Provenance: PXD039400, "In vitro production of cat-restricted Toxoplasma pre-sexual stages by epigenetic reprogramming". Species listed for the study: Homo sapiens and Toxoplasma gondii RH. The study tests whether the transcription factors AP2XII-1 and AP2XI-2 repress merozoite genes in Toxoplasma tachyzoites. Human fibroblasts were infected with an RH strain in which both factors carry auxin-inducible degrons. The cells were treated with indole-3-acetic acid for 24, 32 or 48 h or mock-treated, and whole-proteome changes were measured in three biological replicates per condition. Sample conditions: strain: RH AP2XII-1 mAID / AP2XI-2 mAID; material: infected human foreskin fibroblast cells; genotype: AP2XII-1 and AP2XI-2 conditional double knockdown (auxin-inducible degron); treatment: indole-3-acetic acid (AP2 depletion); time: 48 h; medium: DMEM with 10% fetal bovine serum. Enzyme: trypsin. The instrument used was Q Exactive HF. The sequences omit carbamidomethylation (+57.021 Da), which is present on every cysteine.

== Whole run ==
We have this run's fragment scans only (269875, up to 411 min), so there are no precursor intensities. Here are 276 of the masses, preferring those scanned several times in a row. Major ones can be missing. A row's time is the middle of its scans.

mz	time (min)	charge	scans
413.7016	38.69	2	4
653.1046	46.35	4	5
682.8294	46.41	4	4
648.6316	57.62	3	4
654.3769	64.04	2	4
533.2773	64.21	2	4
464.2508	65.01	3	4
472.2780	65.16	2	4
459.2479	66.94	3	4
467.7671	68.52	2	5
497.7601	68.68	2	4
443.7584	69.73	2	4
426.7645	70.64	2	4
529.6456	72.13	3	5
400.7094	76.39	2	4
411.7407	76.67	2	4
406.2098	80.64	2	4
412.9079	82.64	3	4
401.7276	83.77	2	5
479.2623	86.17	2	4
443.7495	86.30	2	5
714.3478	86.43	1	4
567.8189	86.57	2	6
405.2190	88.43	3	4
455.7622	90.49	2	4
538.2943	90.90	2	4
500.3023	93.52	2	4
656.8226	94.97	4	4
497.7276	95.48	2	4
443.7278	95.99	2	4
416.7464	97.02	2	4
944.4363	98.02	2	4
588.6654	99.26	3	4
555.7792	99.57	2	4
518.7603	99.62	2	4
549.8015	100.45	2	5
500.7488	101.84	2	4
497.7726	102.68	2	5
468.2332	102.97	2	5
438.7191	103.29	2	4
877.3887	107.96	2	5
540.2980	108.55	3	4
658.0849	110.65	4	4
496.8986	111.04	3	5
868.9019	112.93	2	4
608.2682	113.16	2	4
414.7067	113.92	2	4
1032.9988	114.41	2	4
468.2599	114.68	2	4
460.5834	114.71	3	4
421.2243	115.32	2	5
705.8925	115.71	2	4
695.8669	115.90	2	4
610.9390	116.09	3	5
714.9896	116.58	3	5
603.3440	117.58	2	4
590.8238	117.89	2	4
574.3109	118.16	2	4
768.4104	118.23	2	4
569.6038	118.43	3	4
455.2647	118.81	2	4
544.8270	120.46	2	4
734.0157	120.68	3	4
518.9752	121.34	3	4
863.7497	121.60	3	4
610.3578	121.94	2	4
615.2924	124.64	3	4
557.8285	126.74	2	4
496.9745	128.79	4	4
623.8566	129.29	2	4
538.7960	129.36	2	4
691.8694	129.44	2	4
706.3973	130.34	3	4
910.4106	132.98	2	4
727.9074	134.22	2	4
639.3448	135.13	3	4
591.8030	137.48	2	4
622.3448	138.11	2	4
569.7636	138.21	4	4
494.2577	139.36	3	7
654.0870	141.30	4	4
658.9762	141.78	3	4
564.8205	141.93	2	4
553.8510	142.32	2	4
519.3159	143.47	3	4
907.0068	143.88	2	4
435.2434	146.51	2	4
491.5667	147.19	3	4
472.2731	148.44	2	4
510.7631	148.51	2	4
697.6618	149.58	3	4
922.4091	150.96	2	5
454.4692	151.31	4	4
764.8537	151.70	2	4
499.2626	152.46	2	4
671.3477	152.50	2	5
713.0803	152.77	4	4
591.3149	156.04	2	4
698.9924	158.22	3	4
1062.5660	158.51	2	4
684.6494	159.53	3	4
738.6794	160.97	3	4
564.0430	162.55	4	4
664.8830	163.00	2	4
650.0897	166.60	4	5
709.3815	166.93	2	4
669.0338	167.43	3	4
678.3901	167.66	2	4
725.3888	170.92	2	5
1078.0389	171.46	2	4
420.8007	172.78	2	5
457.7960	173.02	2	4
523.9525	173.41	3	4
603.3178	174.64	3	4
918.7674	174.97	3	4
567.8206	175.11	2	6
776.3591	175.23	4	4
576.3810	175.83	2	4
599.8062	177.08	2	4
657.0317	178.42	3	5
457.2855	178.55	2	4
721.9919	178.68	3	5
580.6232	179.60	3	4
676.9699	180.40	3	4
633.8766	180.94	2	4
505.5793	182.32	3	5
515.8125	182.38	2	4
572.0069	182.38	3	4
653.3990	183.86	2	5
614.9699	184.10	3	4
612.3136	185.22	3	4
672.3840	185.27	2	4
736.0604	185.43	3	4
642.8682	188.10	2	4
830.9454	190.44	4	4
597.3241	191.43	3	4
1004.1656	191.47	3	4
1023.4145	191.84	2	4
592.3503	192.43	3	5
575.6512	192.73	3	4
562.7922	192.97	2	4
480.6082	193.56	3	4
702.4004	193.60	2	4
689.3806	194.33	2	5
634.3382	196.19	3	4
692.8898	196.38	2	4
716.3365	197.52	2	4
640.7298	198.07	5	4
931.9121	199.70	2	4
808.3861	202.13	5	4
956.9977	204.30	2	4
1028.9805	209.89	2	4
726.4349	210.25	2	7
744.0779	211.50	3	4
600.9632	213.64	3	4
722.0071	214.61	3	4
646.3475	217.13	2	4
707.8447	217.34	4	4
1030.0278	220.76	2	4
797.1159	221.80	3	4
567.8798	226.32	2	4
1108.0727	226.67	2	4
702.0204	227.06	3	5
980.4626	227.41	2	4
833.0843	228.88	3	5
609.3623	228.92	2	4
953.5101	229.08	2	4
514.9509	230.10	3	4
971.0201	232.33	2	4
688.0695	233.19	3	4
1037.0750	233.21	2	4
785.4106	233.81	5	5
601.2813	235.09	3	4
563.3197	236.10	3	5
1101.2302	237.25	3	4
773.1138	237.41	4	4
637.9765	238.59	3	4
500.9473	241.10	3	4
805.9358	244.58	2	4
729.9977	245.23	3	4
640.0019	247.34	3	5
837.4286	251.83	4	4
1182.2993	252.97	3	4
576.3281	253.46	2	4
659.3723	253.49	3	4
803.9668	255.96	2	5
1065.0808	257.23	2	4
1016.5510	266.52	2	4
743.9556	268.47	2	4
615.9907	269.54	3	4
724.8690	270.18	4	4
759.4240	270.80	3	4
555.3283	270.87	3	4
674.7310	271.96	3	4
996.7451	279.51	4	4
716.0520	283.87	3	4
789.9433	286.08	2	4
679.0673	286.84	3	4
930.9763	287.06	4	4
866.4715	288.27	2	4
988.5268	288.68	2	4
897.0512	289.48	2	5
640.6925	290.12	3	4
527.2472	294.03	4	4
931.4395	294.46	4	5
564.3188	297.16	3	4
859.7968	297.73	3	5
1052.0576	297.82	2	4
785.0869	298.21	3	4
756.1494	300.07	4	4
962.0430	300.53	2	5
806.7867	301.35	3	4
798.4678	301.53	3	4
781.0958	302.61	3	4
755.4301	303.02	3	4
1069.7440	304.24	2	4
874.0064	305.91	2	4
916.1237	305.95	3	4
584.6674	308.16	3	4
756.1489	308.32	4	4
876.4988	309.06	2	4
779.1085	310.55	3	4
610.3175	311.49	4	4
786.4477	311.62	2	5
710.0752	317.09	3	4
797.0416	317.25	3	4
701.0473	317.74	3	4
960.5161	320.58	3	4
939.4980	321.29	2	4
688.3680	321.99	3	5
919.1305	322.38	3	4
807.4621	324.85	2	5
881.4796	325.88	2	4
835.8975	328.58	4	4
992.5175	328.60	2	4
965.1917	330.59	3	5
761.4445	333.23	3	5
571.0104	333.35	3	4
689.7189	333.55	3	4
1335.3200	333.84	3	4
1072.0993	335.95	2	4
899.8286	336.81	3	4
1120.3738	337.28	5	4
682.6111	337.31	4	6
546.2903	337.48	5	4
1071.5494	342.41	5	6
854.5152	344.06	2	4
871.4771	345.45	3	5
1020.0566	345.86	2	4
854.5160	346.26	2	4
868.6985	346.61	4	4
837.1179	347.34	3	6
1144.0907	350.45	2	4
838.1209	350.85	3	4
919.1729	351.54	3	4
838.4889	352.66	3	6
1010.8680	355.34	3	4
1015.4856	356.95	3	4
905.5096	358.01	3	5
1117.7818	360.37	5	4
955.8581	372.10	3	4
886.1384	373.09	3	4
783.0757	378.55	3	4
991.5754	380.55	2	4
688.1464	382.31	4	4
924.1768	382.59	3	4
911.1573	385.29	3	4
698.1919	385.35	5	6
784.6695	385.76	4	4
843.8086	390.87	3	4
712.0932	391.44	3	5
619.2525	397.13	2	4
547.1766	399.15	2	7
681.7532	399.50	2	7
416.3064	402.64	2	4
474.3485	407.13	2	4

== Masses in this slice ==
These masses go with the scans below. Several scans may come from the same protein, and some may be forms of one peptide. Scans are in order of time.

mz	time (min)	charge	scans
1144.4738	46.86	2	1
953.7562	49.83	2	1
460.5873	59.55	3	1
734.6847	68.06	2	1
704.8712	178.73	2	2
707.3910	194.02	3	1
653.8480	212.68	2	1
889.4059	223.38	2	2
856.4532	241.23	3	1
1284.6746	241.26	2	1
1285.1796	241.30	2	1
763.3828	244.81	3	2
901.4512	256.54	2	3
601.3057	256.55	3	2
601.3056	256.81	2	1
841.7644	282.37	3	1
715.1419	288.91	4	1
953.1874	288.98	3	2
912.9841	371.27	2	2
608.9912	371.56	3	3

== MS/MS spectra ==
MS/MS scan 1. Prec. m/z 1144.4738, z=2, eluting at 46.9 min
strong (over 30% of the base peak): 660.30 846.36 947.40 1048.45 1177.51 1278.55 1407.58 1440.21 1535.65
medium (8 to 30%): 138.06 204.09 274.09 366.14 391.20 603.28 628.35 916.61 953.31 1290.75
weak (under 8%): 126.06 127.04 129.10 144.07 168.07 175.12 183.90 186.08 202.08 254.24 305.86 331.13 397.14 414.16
What each peak is: y14 (1535.65); y12 (1278.55); y10 (1048.45); y13 (1407.58); y11 (1177.51); y6 (660.30); y8 (846.36); y9 (947.40); y3 (391.20); y5 (603.28); b4-H2O (414.16); b3 (331.13); b2 (202.08); y1 (175.12)
Match: SNETYSAQETETTGEGPDSER (99%)

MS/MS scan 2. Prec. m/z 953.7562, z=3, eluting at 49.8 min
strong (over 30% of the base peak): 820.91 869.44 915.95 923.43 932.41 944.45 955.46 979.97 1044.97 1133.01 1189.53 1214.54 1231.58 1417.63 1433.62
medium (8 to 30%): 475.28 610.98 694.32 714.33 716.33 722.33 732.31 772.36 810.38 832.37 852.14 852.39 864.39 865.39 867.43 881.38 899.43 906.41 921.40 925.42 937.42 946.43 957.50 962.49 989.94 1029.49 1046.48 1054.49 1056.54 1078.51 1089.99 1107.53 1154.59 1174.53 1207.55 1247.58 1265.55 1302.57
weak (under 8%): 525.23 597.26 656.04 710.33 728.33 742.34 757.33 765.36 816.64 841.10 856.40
What each peak is: y22++ (1133.01); y23++ (1214.54); y20-H2O++ (1044.97); y14 (1417.63); y12 (1231.58); y19++ (989.94); y18++ (925.42); y16++ (810.38); y9 (962.49); y5 (475.28)
Match: SNETYSAQETETTGEGPDSERDSGLAK (90%)

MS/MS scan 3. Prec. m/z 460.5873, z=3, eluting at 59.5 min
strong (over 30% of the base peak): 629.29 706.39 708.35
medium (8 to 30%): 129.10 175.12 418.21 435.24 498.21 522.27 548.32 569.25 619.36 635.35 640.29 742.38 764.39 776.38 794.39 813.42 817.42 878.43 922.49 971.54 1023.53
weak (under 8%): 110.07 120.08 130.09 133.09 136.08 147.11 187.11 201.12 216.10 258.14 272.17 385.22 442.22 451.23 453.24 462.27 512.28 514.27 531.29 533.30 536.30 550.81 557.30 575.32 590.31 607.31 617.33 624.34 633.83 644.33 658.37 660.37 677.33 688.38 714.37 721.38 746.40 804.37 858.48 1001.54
What each peak is: y8 (1023.53); y6 (794.39); y7 (922.49); y1-H2O (129.10); y6-H2O (776.38); y8++ (512.28); b3 (258.14); y1 (147.11); Imm-F (120.08); b2 (201.12); b11++ (617.33); y10++ (590.31); y1-NH3 (130.09); y11++ (633.83); y7-NH3++ (453.24)
Match: ISGVTKEEFLEK (99%)

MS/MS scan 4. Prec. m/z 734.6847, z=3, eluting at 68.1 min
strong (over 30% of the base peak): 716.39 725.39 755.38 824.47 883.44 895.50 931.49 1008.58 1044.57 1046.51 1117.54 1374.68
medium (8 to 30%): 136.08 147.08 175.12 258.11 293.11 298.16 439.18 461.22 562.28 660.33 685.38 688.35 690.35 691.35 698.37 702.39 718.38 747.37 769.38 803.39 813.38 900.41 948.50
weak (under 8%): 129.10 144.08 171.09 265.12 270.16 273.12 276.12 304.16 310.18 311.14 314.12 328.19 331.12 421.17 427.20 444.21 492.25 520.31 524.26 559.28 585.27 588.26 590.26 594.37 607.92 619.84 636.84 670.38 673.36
What each peak is: y10 (1117.54); y9 (1046.51); y13 (1374.68); y8 (883.44); y7 (755.38); Imm-Y (136.08); y14++ (769.38); y6 (698.37); y1 (175.12); y10++ (559.28); int(DGSA) (331.12)
Match: VAYDGSAYSGIAYQGEHSAVR via the M+1 peak (90%)

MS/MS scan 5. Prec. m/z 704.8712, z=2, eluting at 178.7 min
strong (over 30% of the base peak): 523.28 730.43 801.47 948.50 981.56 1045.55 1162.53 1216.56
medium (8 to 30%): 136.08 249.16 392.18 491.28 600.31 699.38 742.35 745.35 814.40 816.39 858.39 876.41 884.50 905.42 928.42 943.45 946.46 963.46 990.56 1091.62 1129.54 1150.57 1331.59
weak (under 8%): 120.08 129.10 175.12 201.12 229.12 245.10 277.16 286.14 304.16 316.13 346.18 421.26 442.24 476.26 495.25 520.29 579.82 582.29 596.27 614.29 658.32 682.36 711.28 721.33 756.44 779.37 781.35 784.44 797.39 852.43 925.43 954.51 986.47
What each peak is: y9-CH4SO (981.56); y9 (1045.55); y7 (801.47); y6 (730.43); y9++ (523.28); y8 (948.50); y8-CH4SO (884.50); y9-CH4SO++ (491.28); Imm-Y (136.08); y1 (175.12); int(PM[Oxidation]A) (316.13); y7-NH3 (784.44); b3-H2O (346.18); y10++ (579.82); y4 (520.29)
Match: YSLPM[Oxidation]APITMLR (99%)
Looks chimeric with: IYDIYLDSWEDVGTHGTK/3 at m/z 704.67, with b2 (277.16); b3 (392.18); y4 (442.24); y6 (600.31); y7 (699.38); y8 (814.40); y9 (943.45); y10 (1129.54); y11 (1216.56); y12 (1331.59)

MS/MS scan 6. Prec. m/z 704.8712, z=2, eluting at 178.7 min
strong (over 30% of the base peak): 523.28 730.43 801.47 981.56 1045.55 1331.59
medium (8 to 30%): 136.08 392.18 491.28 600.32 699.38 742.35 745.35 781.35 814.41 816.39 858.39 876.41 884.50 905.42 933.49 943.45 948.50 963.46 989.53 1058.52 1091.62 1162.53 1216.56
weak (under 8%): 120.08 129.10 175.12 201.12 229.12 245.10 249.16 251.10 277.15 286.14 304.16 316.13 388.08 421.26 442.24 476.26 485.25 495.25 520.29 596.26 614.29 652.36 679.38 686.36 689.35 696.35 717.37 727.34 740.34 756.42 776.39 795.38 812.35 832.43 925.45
Same precursor as scan 5 and at about the same time. Shared peaks include scan 5's y1, y4, y6, y7, y8, y9 and y9++.
What each peak is: y9 (1045.55); y9-CH4SO (981.56); y7 (801.47); y6 (730.43); y9++ (523.28); y8 (948.50); Imm-Y (136.08); y9-CH4SO++ (491.28); int(PM[Oxidation]A) (316.13); y1 (175.12); precursor-NH3++ (696.35); b2 (251.10); y4 (520.29)
Match: YSLPM[Oxidation]APITMLR (99%)
Looks chimeric with: IYDIYLDSWEDVGTHGTK/3 at m/z 704.67, with b2 (277.15); b3 (392.18); y4 (442.24); y7 (699.38); y8 (814.41); y9 (943.45); y11 (1216.56); y12 (1331.59)

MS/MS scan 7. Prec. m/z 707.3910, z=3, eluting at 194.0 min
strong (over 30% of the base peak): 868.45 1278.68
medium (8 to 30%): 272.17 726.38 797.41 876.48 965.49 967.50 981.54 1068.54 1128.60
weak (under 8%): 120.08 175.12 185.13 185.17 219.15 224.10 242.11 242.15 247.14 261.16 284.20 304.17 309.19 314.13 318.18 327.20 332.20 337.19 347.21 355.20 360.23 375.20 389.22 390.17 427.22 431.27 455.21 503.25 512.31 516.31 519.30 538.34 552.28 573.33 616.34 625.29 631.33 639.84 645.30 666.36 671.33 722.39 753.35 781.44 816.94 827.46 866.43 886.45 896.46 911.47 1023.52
What each peak is: y11 (1278.68); y9 (1068.54); y8 (967.50); y6 (781.44); y7 (896.46); y11++ (639.84); y15++ (816.94); b3 (304.17); int(PGS) (242.11); a2 (219.15); Imm-F (120.08); y4 (538.34); int(AL) (185.13); b4 (375.20); y4-NH3++ (261.16); y1 (175.12); int(LPGS) (355.20); b2 (247.14); int(PGS-H2O) (224.10); a4 (347.21); int(GAL) (242.15); y11-NH3++ (631.33)
Match: FVGALPGSLPITADNEHLLR (99%)

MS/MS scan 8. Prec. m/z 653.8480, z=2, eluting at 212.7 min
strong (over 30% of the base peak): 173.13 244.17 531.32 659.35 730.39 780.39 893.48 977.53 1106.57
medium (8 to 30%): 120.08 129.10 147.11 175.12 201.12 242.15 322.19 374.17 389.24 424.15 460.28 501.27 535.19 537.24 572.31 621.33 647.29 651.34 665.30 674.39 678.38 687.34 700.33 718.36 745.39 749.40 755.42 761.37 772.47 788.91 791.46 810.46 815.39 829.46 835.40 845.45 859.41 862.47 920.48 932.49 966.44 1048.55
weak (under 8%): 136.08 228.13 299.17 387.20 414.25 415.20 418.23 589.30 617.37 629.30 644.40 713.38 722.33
What each peak is: y10 (1106.57); y9 (977.53); y5 (531.32); a2 (173.13); y6 (678.38); y7 (791.46); Imm-F (120.08); y4 (460.28); b2 (201.12); y1-H2O (129.10); y3 (389.24); y1 (147.11)
Match: TVEGELFAALEK (99%)

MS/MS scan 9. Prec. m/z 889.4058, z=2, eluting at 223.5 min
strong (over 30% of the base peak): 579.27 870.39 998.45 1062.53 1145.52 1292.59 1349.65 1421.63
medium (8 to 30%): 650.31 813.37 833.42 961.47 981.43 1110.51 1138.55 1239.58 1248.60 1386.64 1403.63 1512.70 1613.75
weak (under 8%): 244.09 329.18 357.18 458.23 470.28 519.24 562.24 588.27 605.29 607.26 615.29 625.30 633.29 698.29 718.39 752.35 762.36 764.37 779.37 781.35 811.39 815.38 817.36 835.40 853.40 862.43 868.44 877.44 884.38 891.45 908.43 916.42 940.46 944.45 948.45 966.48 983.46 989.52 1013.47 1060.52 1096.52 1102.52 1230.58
What each peak is: y11 (1421.63); y9 (1145.52); y10 (1292.59); y7 (870.39); y8 (998.45); y4 (579.27); y5 (650.31); y8-NH3 (981.43); y6 (813.37); y11-H2O (1403.63); b3 (244.09); y4-NH3 (562.24); b6 (633.29); a4 (329.18); b4 (357.18)
Match: DAGIEFFQGYAPFCR (99%)

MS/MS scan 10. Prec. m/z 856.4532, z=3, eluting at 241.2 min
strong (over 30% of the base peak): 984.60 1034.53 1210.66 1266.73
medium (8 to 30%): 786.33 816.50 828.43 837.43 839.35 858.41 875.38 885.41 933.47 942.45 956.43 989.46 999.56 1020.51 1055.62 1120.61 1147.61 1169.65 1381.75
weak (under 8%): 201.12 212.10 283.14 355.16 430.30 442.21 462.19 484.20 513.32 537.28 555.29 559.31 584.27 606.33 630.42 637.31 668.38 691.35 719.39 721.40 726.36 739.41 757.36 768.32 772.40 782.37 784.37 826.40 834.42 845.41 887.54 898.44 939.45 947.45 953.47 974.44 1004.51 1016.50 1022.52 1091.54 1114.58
What each peak is: y24-H2O++ (1210.66); y9 (984.60); y12 (1266.73); y13 (1381.75); b9 (875.38); b10-H2O (956.43); y11 (1169.65); b8-H2O (786.33); y10 (1055.62); y7 (816.50); y6 (630.42); b10 (974.44); int(PN) (212.10); int(PNA) (283.14); int(PAWSI) (555.29); int(PNAPAW) (637.31); y8 (887.54); y14-NH3++ (739.41); int(PAWSII) (668.38); int(SI) (201.12); y4 (430.30); b5-H2O (484.20); b4-H2O (355.16); int(PAWS) (442.21)
Match: ETAAESNTAVVIDPNAPAWSIIAVK (90%)

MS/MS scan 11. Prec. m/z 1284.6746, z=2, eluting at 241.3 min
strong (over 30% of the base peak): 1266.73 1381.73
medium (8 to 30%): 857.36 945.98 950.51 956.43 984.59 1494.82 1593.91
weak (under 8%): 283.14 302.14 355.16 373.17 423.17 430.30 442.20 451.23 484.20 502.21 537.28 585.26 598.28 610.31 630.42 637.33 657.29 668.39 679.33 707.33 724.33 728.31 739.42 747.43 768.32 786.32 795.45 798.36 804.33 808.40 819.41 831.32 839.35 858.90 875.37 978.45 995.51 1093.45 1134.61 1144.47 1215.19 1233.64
What each peak is: y12 (1266.73); y13 (1381.73); y9 (984.59); y14 (1494.82); y15 (1593.91); b9-H2O (857.36); b10-H2O (956.43); b9 (875.37); y14-NH3++ (739.42); b8-H2O (786.32); y6 (630.42); b8 (804.33); b5-H2O (484.20); b4-H2O (355.16); int(PNA) (283.14); b4 (373.17); y4 (430.30); b3 (302.14); int(PNAPA) (451.23); int(PAWS) (442.20); b5 (502.21)
Match: ETAAESNTAVVIDPNAPAWSIIAVK via the M+1 peak (99%)

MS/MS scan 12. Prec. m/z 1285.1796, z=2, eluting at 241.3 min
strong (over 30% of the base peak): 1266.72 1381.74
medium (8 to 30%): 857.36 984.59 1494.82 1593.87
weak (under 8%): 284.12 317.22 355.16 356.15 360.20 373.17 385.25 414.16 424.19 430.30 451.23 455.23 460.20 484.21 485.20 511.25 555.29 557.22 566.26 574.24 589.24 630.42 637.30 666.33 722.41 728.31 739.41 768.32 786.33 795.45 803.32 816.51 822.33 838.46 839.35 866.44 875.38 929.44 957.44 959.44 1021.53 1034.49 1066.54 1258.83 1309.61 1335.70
What each peak is: y12 (1266.72); y13 (1381.74); y15 (1593.87); y14 (1494.82); y9 (984.59); b9-H2O (857.36); b8-H2O (786.33); y6 (630.42); y14-NH3++ (739.41); b9 (875.38); y7 (816.51); int(PNAPAW) (637.30); b4-H2O (355.16); b5-H2O (484.21); b6 (589.24); y4 (430.30); int(PNAPA) (451.23); b4 (373.17); y3 (317.22); b3-H2O (284.12); int(SIIA) (385.25)
Match: ETAAESNTAVVIDPNAPAWSIIAVK via the M+2 peak (99%)

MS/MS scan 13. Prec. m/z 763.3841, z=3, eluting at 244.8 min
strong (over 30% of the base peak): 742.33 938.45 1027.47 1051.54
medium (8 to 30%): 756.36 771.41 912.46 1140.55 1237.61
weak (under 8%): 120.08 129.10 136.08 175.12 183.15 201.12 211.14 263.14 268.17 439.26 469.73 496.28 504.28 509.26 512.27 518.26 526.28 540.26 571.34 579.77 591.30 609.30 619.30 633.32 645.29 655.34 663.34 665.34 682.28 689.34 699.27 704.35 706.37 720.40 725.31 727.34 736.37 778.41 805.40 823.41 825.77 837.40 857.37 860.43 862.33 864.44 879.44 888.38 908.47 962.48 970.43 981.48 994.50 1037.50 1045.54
What each peak is: b9 (938.45); y5 (742.33); b10 (1051.54); y8 (1027.47); y10 (1237.61); y9 (1140.55); b9++ (469.73); y6 (857.37); b6 (655.34); y7 (970.43); y5-NH3 (725.31); Imm-F (120.08); int(LP-CO) (183.15); Imm-Y (136.08); b8 (823.41); b10++ (526.28); b8-H2O (805.40); y1 (175.12); int(PLGLD) (496.28); int(LP) (211.14); int(DLPL) (439.26); y4 (645.29); int(PLG) (268.17); y10++ (619.30)
Match: CLGRPAPADLPLGLDPFCYR (99%)

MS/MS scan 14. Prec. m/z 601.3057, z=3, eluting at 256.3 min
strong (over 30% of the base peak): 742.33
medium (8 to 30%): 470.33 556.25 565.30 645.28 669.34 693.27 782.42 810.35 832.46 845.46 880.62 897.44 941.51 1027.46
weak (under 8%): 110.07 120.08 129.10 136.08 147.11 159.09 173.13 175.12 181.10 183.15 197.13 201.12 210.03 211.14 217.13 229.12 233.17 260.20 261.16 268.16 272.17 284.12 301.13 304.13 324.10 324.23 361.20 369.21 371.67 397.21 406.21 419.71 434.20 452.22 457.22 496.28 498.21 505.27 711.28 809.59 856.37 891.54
Relative to scan 13, this peptide measures about 486.24 Da lighter. The peaks in common include scan 13's y1, y4, y5 and y8. Moved by the same mass: scan 13's b9 to 452.22 (b5 here), b10 to 565.30 (b6 here).
What each peak is: y5 (742.33); b6 (565.30); y8 (1027.46); b9 (832.46); y4 (645.28); y5++ (371.67); Imm-F (120.08); b5 (452.22); Imm-Y (136.08); int(PAD) (284.12); y1 (175.12); b5-H2O (434.20); y3 (498.21); int(PADL) (397.21); int(LP-CO) (183.15); int(DL) (229.12); int(LPL) (324.23); int(DL-CO) (201.12); int(LP) (211.14); int(CY) (324.10); int(PLG) (268.16)
Match: PAPADLPLGLDPFCYR (99%)

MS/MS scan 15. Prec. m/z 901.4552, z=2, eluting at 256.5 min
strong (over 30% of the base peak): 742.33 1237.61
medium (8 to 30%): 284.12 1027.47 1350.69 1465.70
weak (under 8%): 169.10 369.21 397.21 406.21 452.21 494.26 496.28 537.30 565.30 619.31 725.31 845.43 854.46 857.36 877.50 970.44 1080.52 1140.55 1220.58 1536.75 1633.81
The same neutral mass as scan 14, at another charge and at about the same time. Recurring here: that scan's b5, b6, y5 and y8.
What each peak is: y10 (1237.61); y5 (742.33); y8 (1027.47); y11 (1350.69); y12 (1465.70); int(PAD) (284.12); y9 (1140.55); y14 (1633.81); y13 (1536.75); y10-NH3 (1220.58); y6 (857.36); y5-NH3 (725.31); int(PADL) (397.21); y7 (970.44); a6 (537.30); b5 (452.21); int(PLGLD) (496.28); b6 (565.30); int(PADLP) (494.26); y10++ (619.31); b2 (169.10)
Match: PAPADLPLGLDPFCYR (99%)

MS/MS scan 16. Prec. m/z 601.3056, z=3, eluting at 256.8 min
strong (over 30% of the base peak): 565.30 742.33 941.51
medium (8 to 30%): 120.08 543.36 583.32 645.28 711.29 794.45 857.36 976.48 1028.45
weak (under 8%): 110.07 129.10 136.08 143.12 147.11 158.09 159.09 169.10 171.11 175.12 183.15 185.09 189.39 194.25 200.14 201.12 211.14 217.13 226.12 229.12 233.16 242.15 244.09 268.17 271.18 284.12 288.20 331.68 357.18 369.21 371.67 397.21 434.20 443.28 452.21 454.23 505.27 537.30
The same precursor as scan 14. Shared peaks include scan 14's b5, b6, y1, y4, y5 and y5++.
What each peak is: y5 (742.33); b6 (565.30); y6 (857.36); y4 (645.28); Imm-F (120.08); int(PADL) (397.21); y1 (175.12); a6 (537.30); int(PAD) (284.12); b5-H2O (434.20); b5 (452.21); y5++ (371.67); Imm-Y (136.08); int(DL-CO) (201.12); int(PLG) (268.17); int(LG) (171.11); int(LP-CO) (183.15); int(DL) (229.12); b2 (169.10); int(LP) (211.14); int(LG-CO) (143.12); y1-NH3 (158.09)
Match: PAPADLPLGLDPFCYR (90%)

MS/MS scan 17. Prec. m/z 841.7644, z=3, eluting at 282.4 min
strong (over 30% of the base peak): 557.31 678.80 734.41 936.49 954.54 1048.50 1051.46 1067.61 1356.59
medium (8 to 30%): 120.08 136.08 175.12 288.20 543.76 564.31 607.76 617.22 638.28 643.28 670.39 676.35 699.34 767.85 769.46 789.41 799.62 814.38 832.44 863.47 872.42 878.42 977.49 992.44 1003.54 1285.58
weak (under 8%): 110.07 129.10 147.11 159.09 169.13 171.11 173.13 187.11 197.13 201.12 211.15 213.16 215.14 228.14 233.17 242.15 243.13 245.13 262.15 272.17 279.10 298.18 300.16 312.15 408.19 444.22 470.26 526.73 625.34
What each peak is: b8 (1051.46); y9 (954.54); b11 (1356.59); y5 (557.31); b11++ (678.80); y10 (1067.61); y7 (769.46); b10++ (643.28); b9++ (607.76); y6 (670.39); y2 (288.20); Imm-F (120.08); Imm-Y (136.08); y1 (175.12); int(AAV) (242.15); int(VL) (213.16); int(LP) (211.15); int(LN) (228.14); int(YD) (279.10); int(AV) (171.11); int(FP) (245.13)
Match: RFPEENYDYAAVLNAVLPGDIR via the M+1 peak (99%)

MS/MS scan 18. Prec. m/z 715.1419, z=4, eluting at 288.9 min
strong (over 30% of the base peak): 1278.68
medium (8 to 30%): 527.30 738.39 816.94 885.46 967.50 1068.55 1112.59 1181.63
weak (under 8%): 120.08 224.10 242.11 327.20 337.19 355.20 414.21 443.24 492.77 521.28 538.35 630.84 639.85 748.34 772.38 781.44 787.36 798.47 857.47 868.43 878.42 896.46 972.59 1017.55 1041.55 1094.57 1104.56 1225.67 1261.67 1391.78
Against scan 7, the neutral mass is about 737.39 Da heavier. Shared peaks include that scan's y4, y6, y7, y8, y9, y11, y11++ and y15++. Moved by the same mass: that scan's b3 to 1041.55 (b9 here), b4 to 1112.59 (b10 here).
What each peak is: y11 (1278.68); y9 (1068.55); b6 (738.39); b7 (885.46); b10 (1112.59); y8 (967.50); y15++ (816.94); b4 (527.30); y10 (1181.63); y11++ (639.85); y6 (781.44); y7 (896.46); b9 (1041.55); y11-NH3 (1261.67); int(PGS) (242.11); b7++ (443.24); b3 (414.21); y4 (538.35); b11 (1225.67); int(LPGS) (355.20); a7 (857.47); Imm-F (120.08); b9++ (521.28); b8++ (492.77); int(PGS-H2O) (224.10); b7-NH3 (868.43); y11-H2O++ (630.84)
Match: HLYIPNFVGALPGSLPITADNEHLLR (99%)

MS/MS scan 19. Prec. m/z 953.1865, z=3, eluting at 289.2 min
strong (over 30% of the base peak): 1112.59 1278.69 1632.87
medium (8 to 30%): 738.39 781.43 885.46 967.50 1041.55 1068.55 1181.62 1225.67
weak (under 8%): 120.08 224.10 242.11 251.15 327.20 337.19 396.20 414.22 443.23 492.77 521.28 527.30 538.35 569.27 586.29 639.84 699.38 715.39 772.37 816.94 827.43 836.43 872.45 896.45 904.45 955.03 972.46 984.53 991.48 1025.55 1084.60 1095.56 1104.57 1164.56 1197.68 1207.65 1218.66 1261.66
The same neutral mass as scan 18, in a different charge state and at about the same time. Recurring here: that scan's y6, y7, y8, y9, y10, y11, y11++ and y15++.
What each peak is: y11 (1278.69); y15 (1632.87); b10 (1112.59); y9 (1068.55); b11 (1225.67); b7 (885.46); b6 (738.39); y6 (781.43); y10 (1181.62); y8 (967.50); b9 (1041.55); b4 (527.30); b8 (984.53); y11++ (639.84); b9++ (521.28); y15++ (816.94); a11 (1197.68); b7++ (443.23); y7 (896.45); y11-NH3 (1261.66); b11-H2O (1207.65); b8++ (492.77); a10 (1084.60); b10-NH3 (1095.56); b3 (414.22); b3-H2O (396.20); y4 (538.35); b2 (251.15); int(PGS) (242.11); int(PGS-H2O) (224.10); Imm-F (120.08)
Match: HLYIPNFVGALPGSLPITADNEHLLR (99%)

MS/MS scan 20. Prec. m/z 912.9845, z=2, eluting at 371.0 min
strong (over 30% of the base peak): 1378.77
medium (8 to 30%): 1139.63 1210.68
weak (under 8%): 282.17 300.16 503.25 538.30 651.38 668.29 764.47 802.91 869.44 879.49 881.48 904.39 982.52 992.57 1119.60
What each peak is: y12 (1378.77); y10 (1210.68); y9 (1139.63); y6 (764.47); y7 (879.49); y8 (992.57); b3 (300.16); y4 (538.30); y5 (651.38)
Match: DALM[Oxidation]PAAFLDLILYSR (99%)

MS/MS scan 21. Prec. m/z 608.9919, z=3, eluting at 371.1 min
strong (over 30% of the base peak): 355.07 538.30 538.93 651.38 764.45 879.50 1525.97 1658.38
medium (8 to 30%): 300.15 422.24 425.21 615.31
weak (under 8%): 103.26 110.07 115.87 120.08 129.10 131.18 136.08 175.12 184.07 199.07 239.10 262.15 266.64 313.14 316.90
The same neutral mass as scan 20, at another charge and at about the same time. Recurring here: scan 20's b3, y4, y5, y6 and y7.
What each peak is: y4 (538.30); y7 (879.50); y5 (651.38); y6 (764.45); y3 (425.21); int(PAAFLD) (615.31); b3 (300.15); y2 (262.15); Imm-F (120.08); y1 (175.12); Imm-Y (136.08)
Match: DALM[Oxidation]PAAFLDLILYSR (99%)

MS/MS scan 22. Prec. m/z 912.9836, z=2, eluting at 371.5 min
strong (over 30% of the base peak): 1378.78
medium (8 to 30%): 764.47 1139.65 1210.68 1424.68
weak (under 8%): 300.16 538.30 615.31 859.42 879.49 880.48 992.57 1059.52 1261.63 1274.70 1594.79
Same neutral mass as scan 21, at another charge and at about the same time. The peaks in common include that scan's b3, y4, y6 and y7.
What each peak is: y12 (1378.78); y9 (1139.65); y10 (1210.68); y6 (764.47); y8 (992.57); y7 (879.49); b3 (300.16); y4 (538.30); int(PAAFLD) (615.31)
Match: DALM[Oxidation]PAAFLDLILYSR (99%)

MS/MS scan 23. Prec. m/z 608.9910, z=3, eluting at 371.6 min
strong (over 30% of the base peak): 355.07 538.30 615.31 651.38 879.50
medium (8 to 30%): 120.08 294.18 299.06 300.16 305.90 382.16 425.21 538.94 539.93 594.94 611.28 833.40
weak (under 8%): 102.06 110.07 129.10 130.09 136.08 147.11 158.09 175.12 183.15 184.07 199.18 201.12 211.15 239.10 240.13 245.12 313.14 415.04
The same neutral mass as scan 22, in a different charge state and at about the same time. Shared peaks include scan 22's b3, y4 and y7.
What each peak is: y4 (538.30); y5 (651.38); y7 (879.50); y3 (425.21); b3 (300.16); Imm-F (120.08); y1 (175.12); y2-NH3 (245.12); int(PAA) (240.13); Imm-Y (136.08); y1-NH3 (158.09)
Match: DALM[Oxidation]PAAFLDLILYSR (90%)

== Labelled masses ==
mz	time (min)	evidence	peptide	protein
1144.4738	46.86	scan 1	SNETYSAQETETTGEGPDSER	Putative transmembrane protein (A0A125YL52)
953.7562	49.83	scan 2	SNETYSAQETETTGEGPDSERDSGLAK	Putative transmembrane protein (A0A125YL52)
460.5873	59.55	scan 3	ISGVTKEEFLEK	DUF3228 domain-containing protein (V4ZLH4)
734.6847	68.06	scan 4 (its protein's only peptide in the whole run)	VAYDGSAYSGIAYQGEHSAVR via the M+1 peak	Pseudouridine synthase (V4Z7P8) (rests on one peptide)
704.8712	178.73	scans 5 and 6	YSLPM[Oxidation]APITMLR	DUF3228 domain-containing protein (V4ZLH4)
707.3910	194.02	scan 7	FVGALPGSLPITADNEHLLR	DUF3228 domain-containing protein (V4ZLH4)
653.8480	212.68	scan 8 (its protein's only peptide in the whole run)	TVEGELFAALEK	Pseudouridine synthase (V4Z7P8) (rests on one peptide)
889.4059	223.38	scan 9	DAGIEFFQGYAPFCR	DUF3228 domain-containing protein (V4ZLH4)
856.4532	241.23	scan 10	ETAAESNTAVVIDPNAPAWSIIAVK	DUF3228 domain-containing protein (V4ZLH4)
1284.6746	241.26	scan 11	ETAAESNTAVVIDPNAPAWSIIAVK via the M+1 peak	DUF3228 domain-containing protein (V4ZLH4)
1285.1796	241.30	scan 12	ETAAESNTAVVIDPNAPAWSIIAVK via the M+2 peak	DUF3228 domain-containing protein (V4ZLH4)
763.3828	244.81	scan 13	CLGRPAPADLPLGLDPFCYR	DUF3228 domain-containing protein (V4ZLH4)
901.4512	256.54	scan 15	PAPADLPLGLDPFCYR	DUF3228 domain-containing protein (V4ZLH4)
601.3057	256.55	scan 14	PAPADLPLGLDPFCYR	DUF3228 domain-containing protein (V4ZLH4)
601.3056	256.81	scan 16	PAPADLPLGLDPFCYR	DUF3228 domain-containing protein (V4ZLH4)
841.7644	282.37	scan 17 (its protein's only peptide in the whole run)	RFPEENYDYAAVLNAVLPGDIR via the M+1 peak	Pseudouridine synthase (V4Z7P8) (rests on one peptide)
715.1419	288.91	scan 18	HLYIPNFVGALPGSLPITADNEHLLR	DUF3228 domain-containing protein (V4ZLH4)
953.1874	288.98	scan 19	HLYIPNFVGALPGSLPITADNEHLLR	DUF3228 domain-containing protein (V4ZLH4)
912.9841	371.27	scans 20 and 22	DALM[Oxidation]PAAFLDLILYSR	DUF3228 domain-containing protein (V4ZLH4)
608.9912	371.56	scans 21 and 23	DALM[Oxidation]PAAFLDLILYSR	DUF3228 domain-containing protein (V4ZLH4)

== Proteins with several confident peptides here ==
- Scans 1 and 2: 2 peptides of Putative transmembrane protein (BN1205_018540, A0A125YL52, Toxoplasma gondii). These scans cover residues 350-376 of its 847 residues.
- Scans 3, 5, 6, 7, 9, 10, 11, 12, 13, 14, 15, 16, 18, 19, 20, 21, 22 and 23: 9 peptides of DUF3228 domain-containing protein (TGVEG_203450, V4ZLH4, Toxoplasma gondii). These scans cover residues 249-268, 280-291, 299-339, 364-379, 385-409 and 415-426 of its 465 residues.
- Scans 4, 8 and 17: 3 peptides of Pseudouridine synthase (BN1205_087310, V4Z7P8, Toxoplasma gondii). These scans cover residues 93-125 and 167-188 of its 527 residues.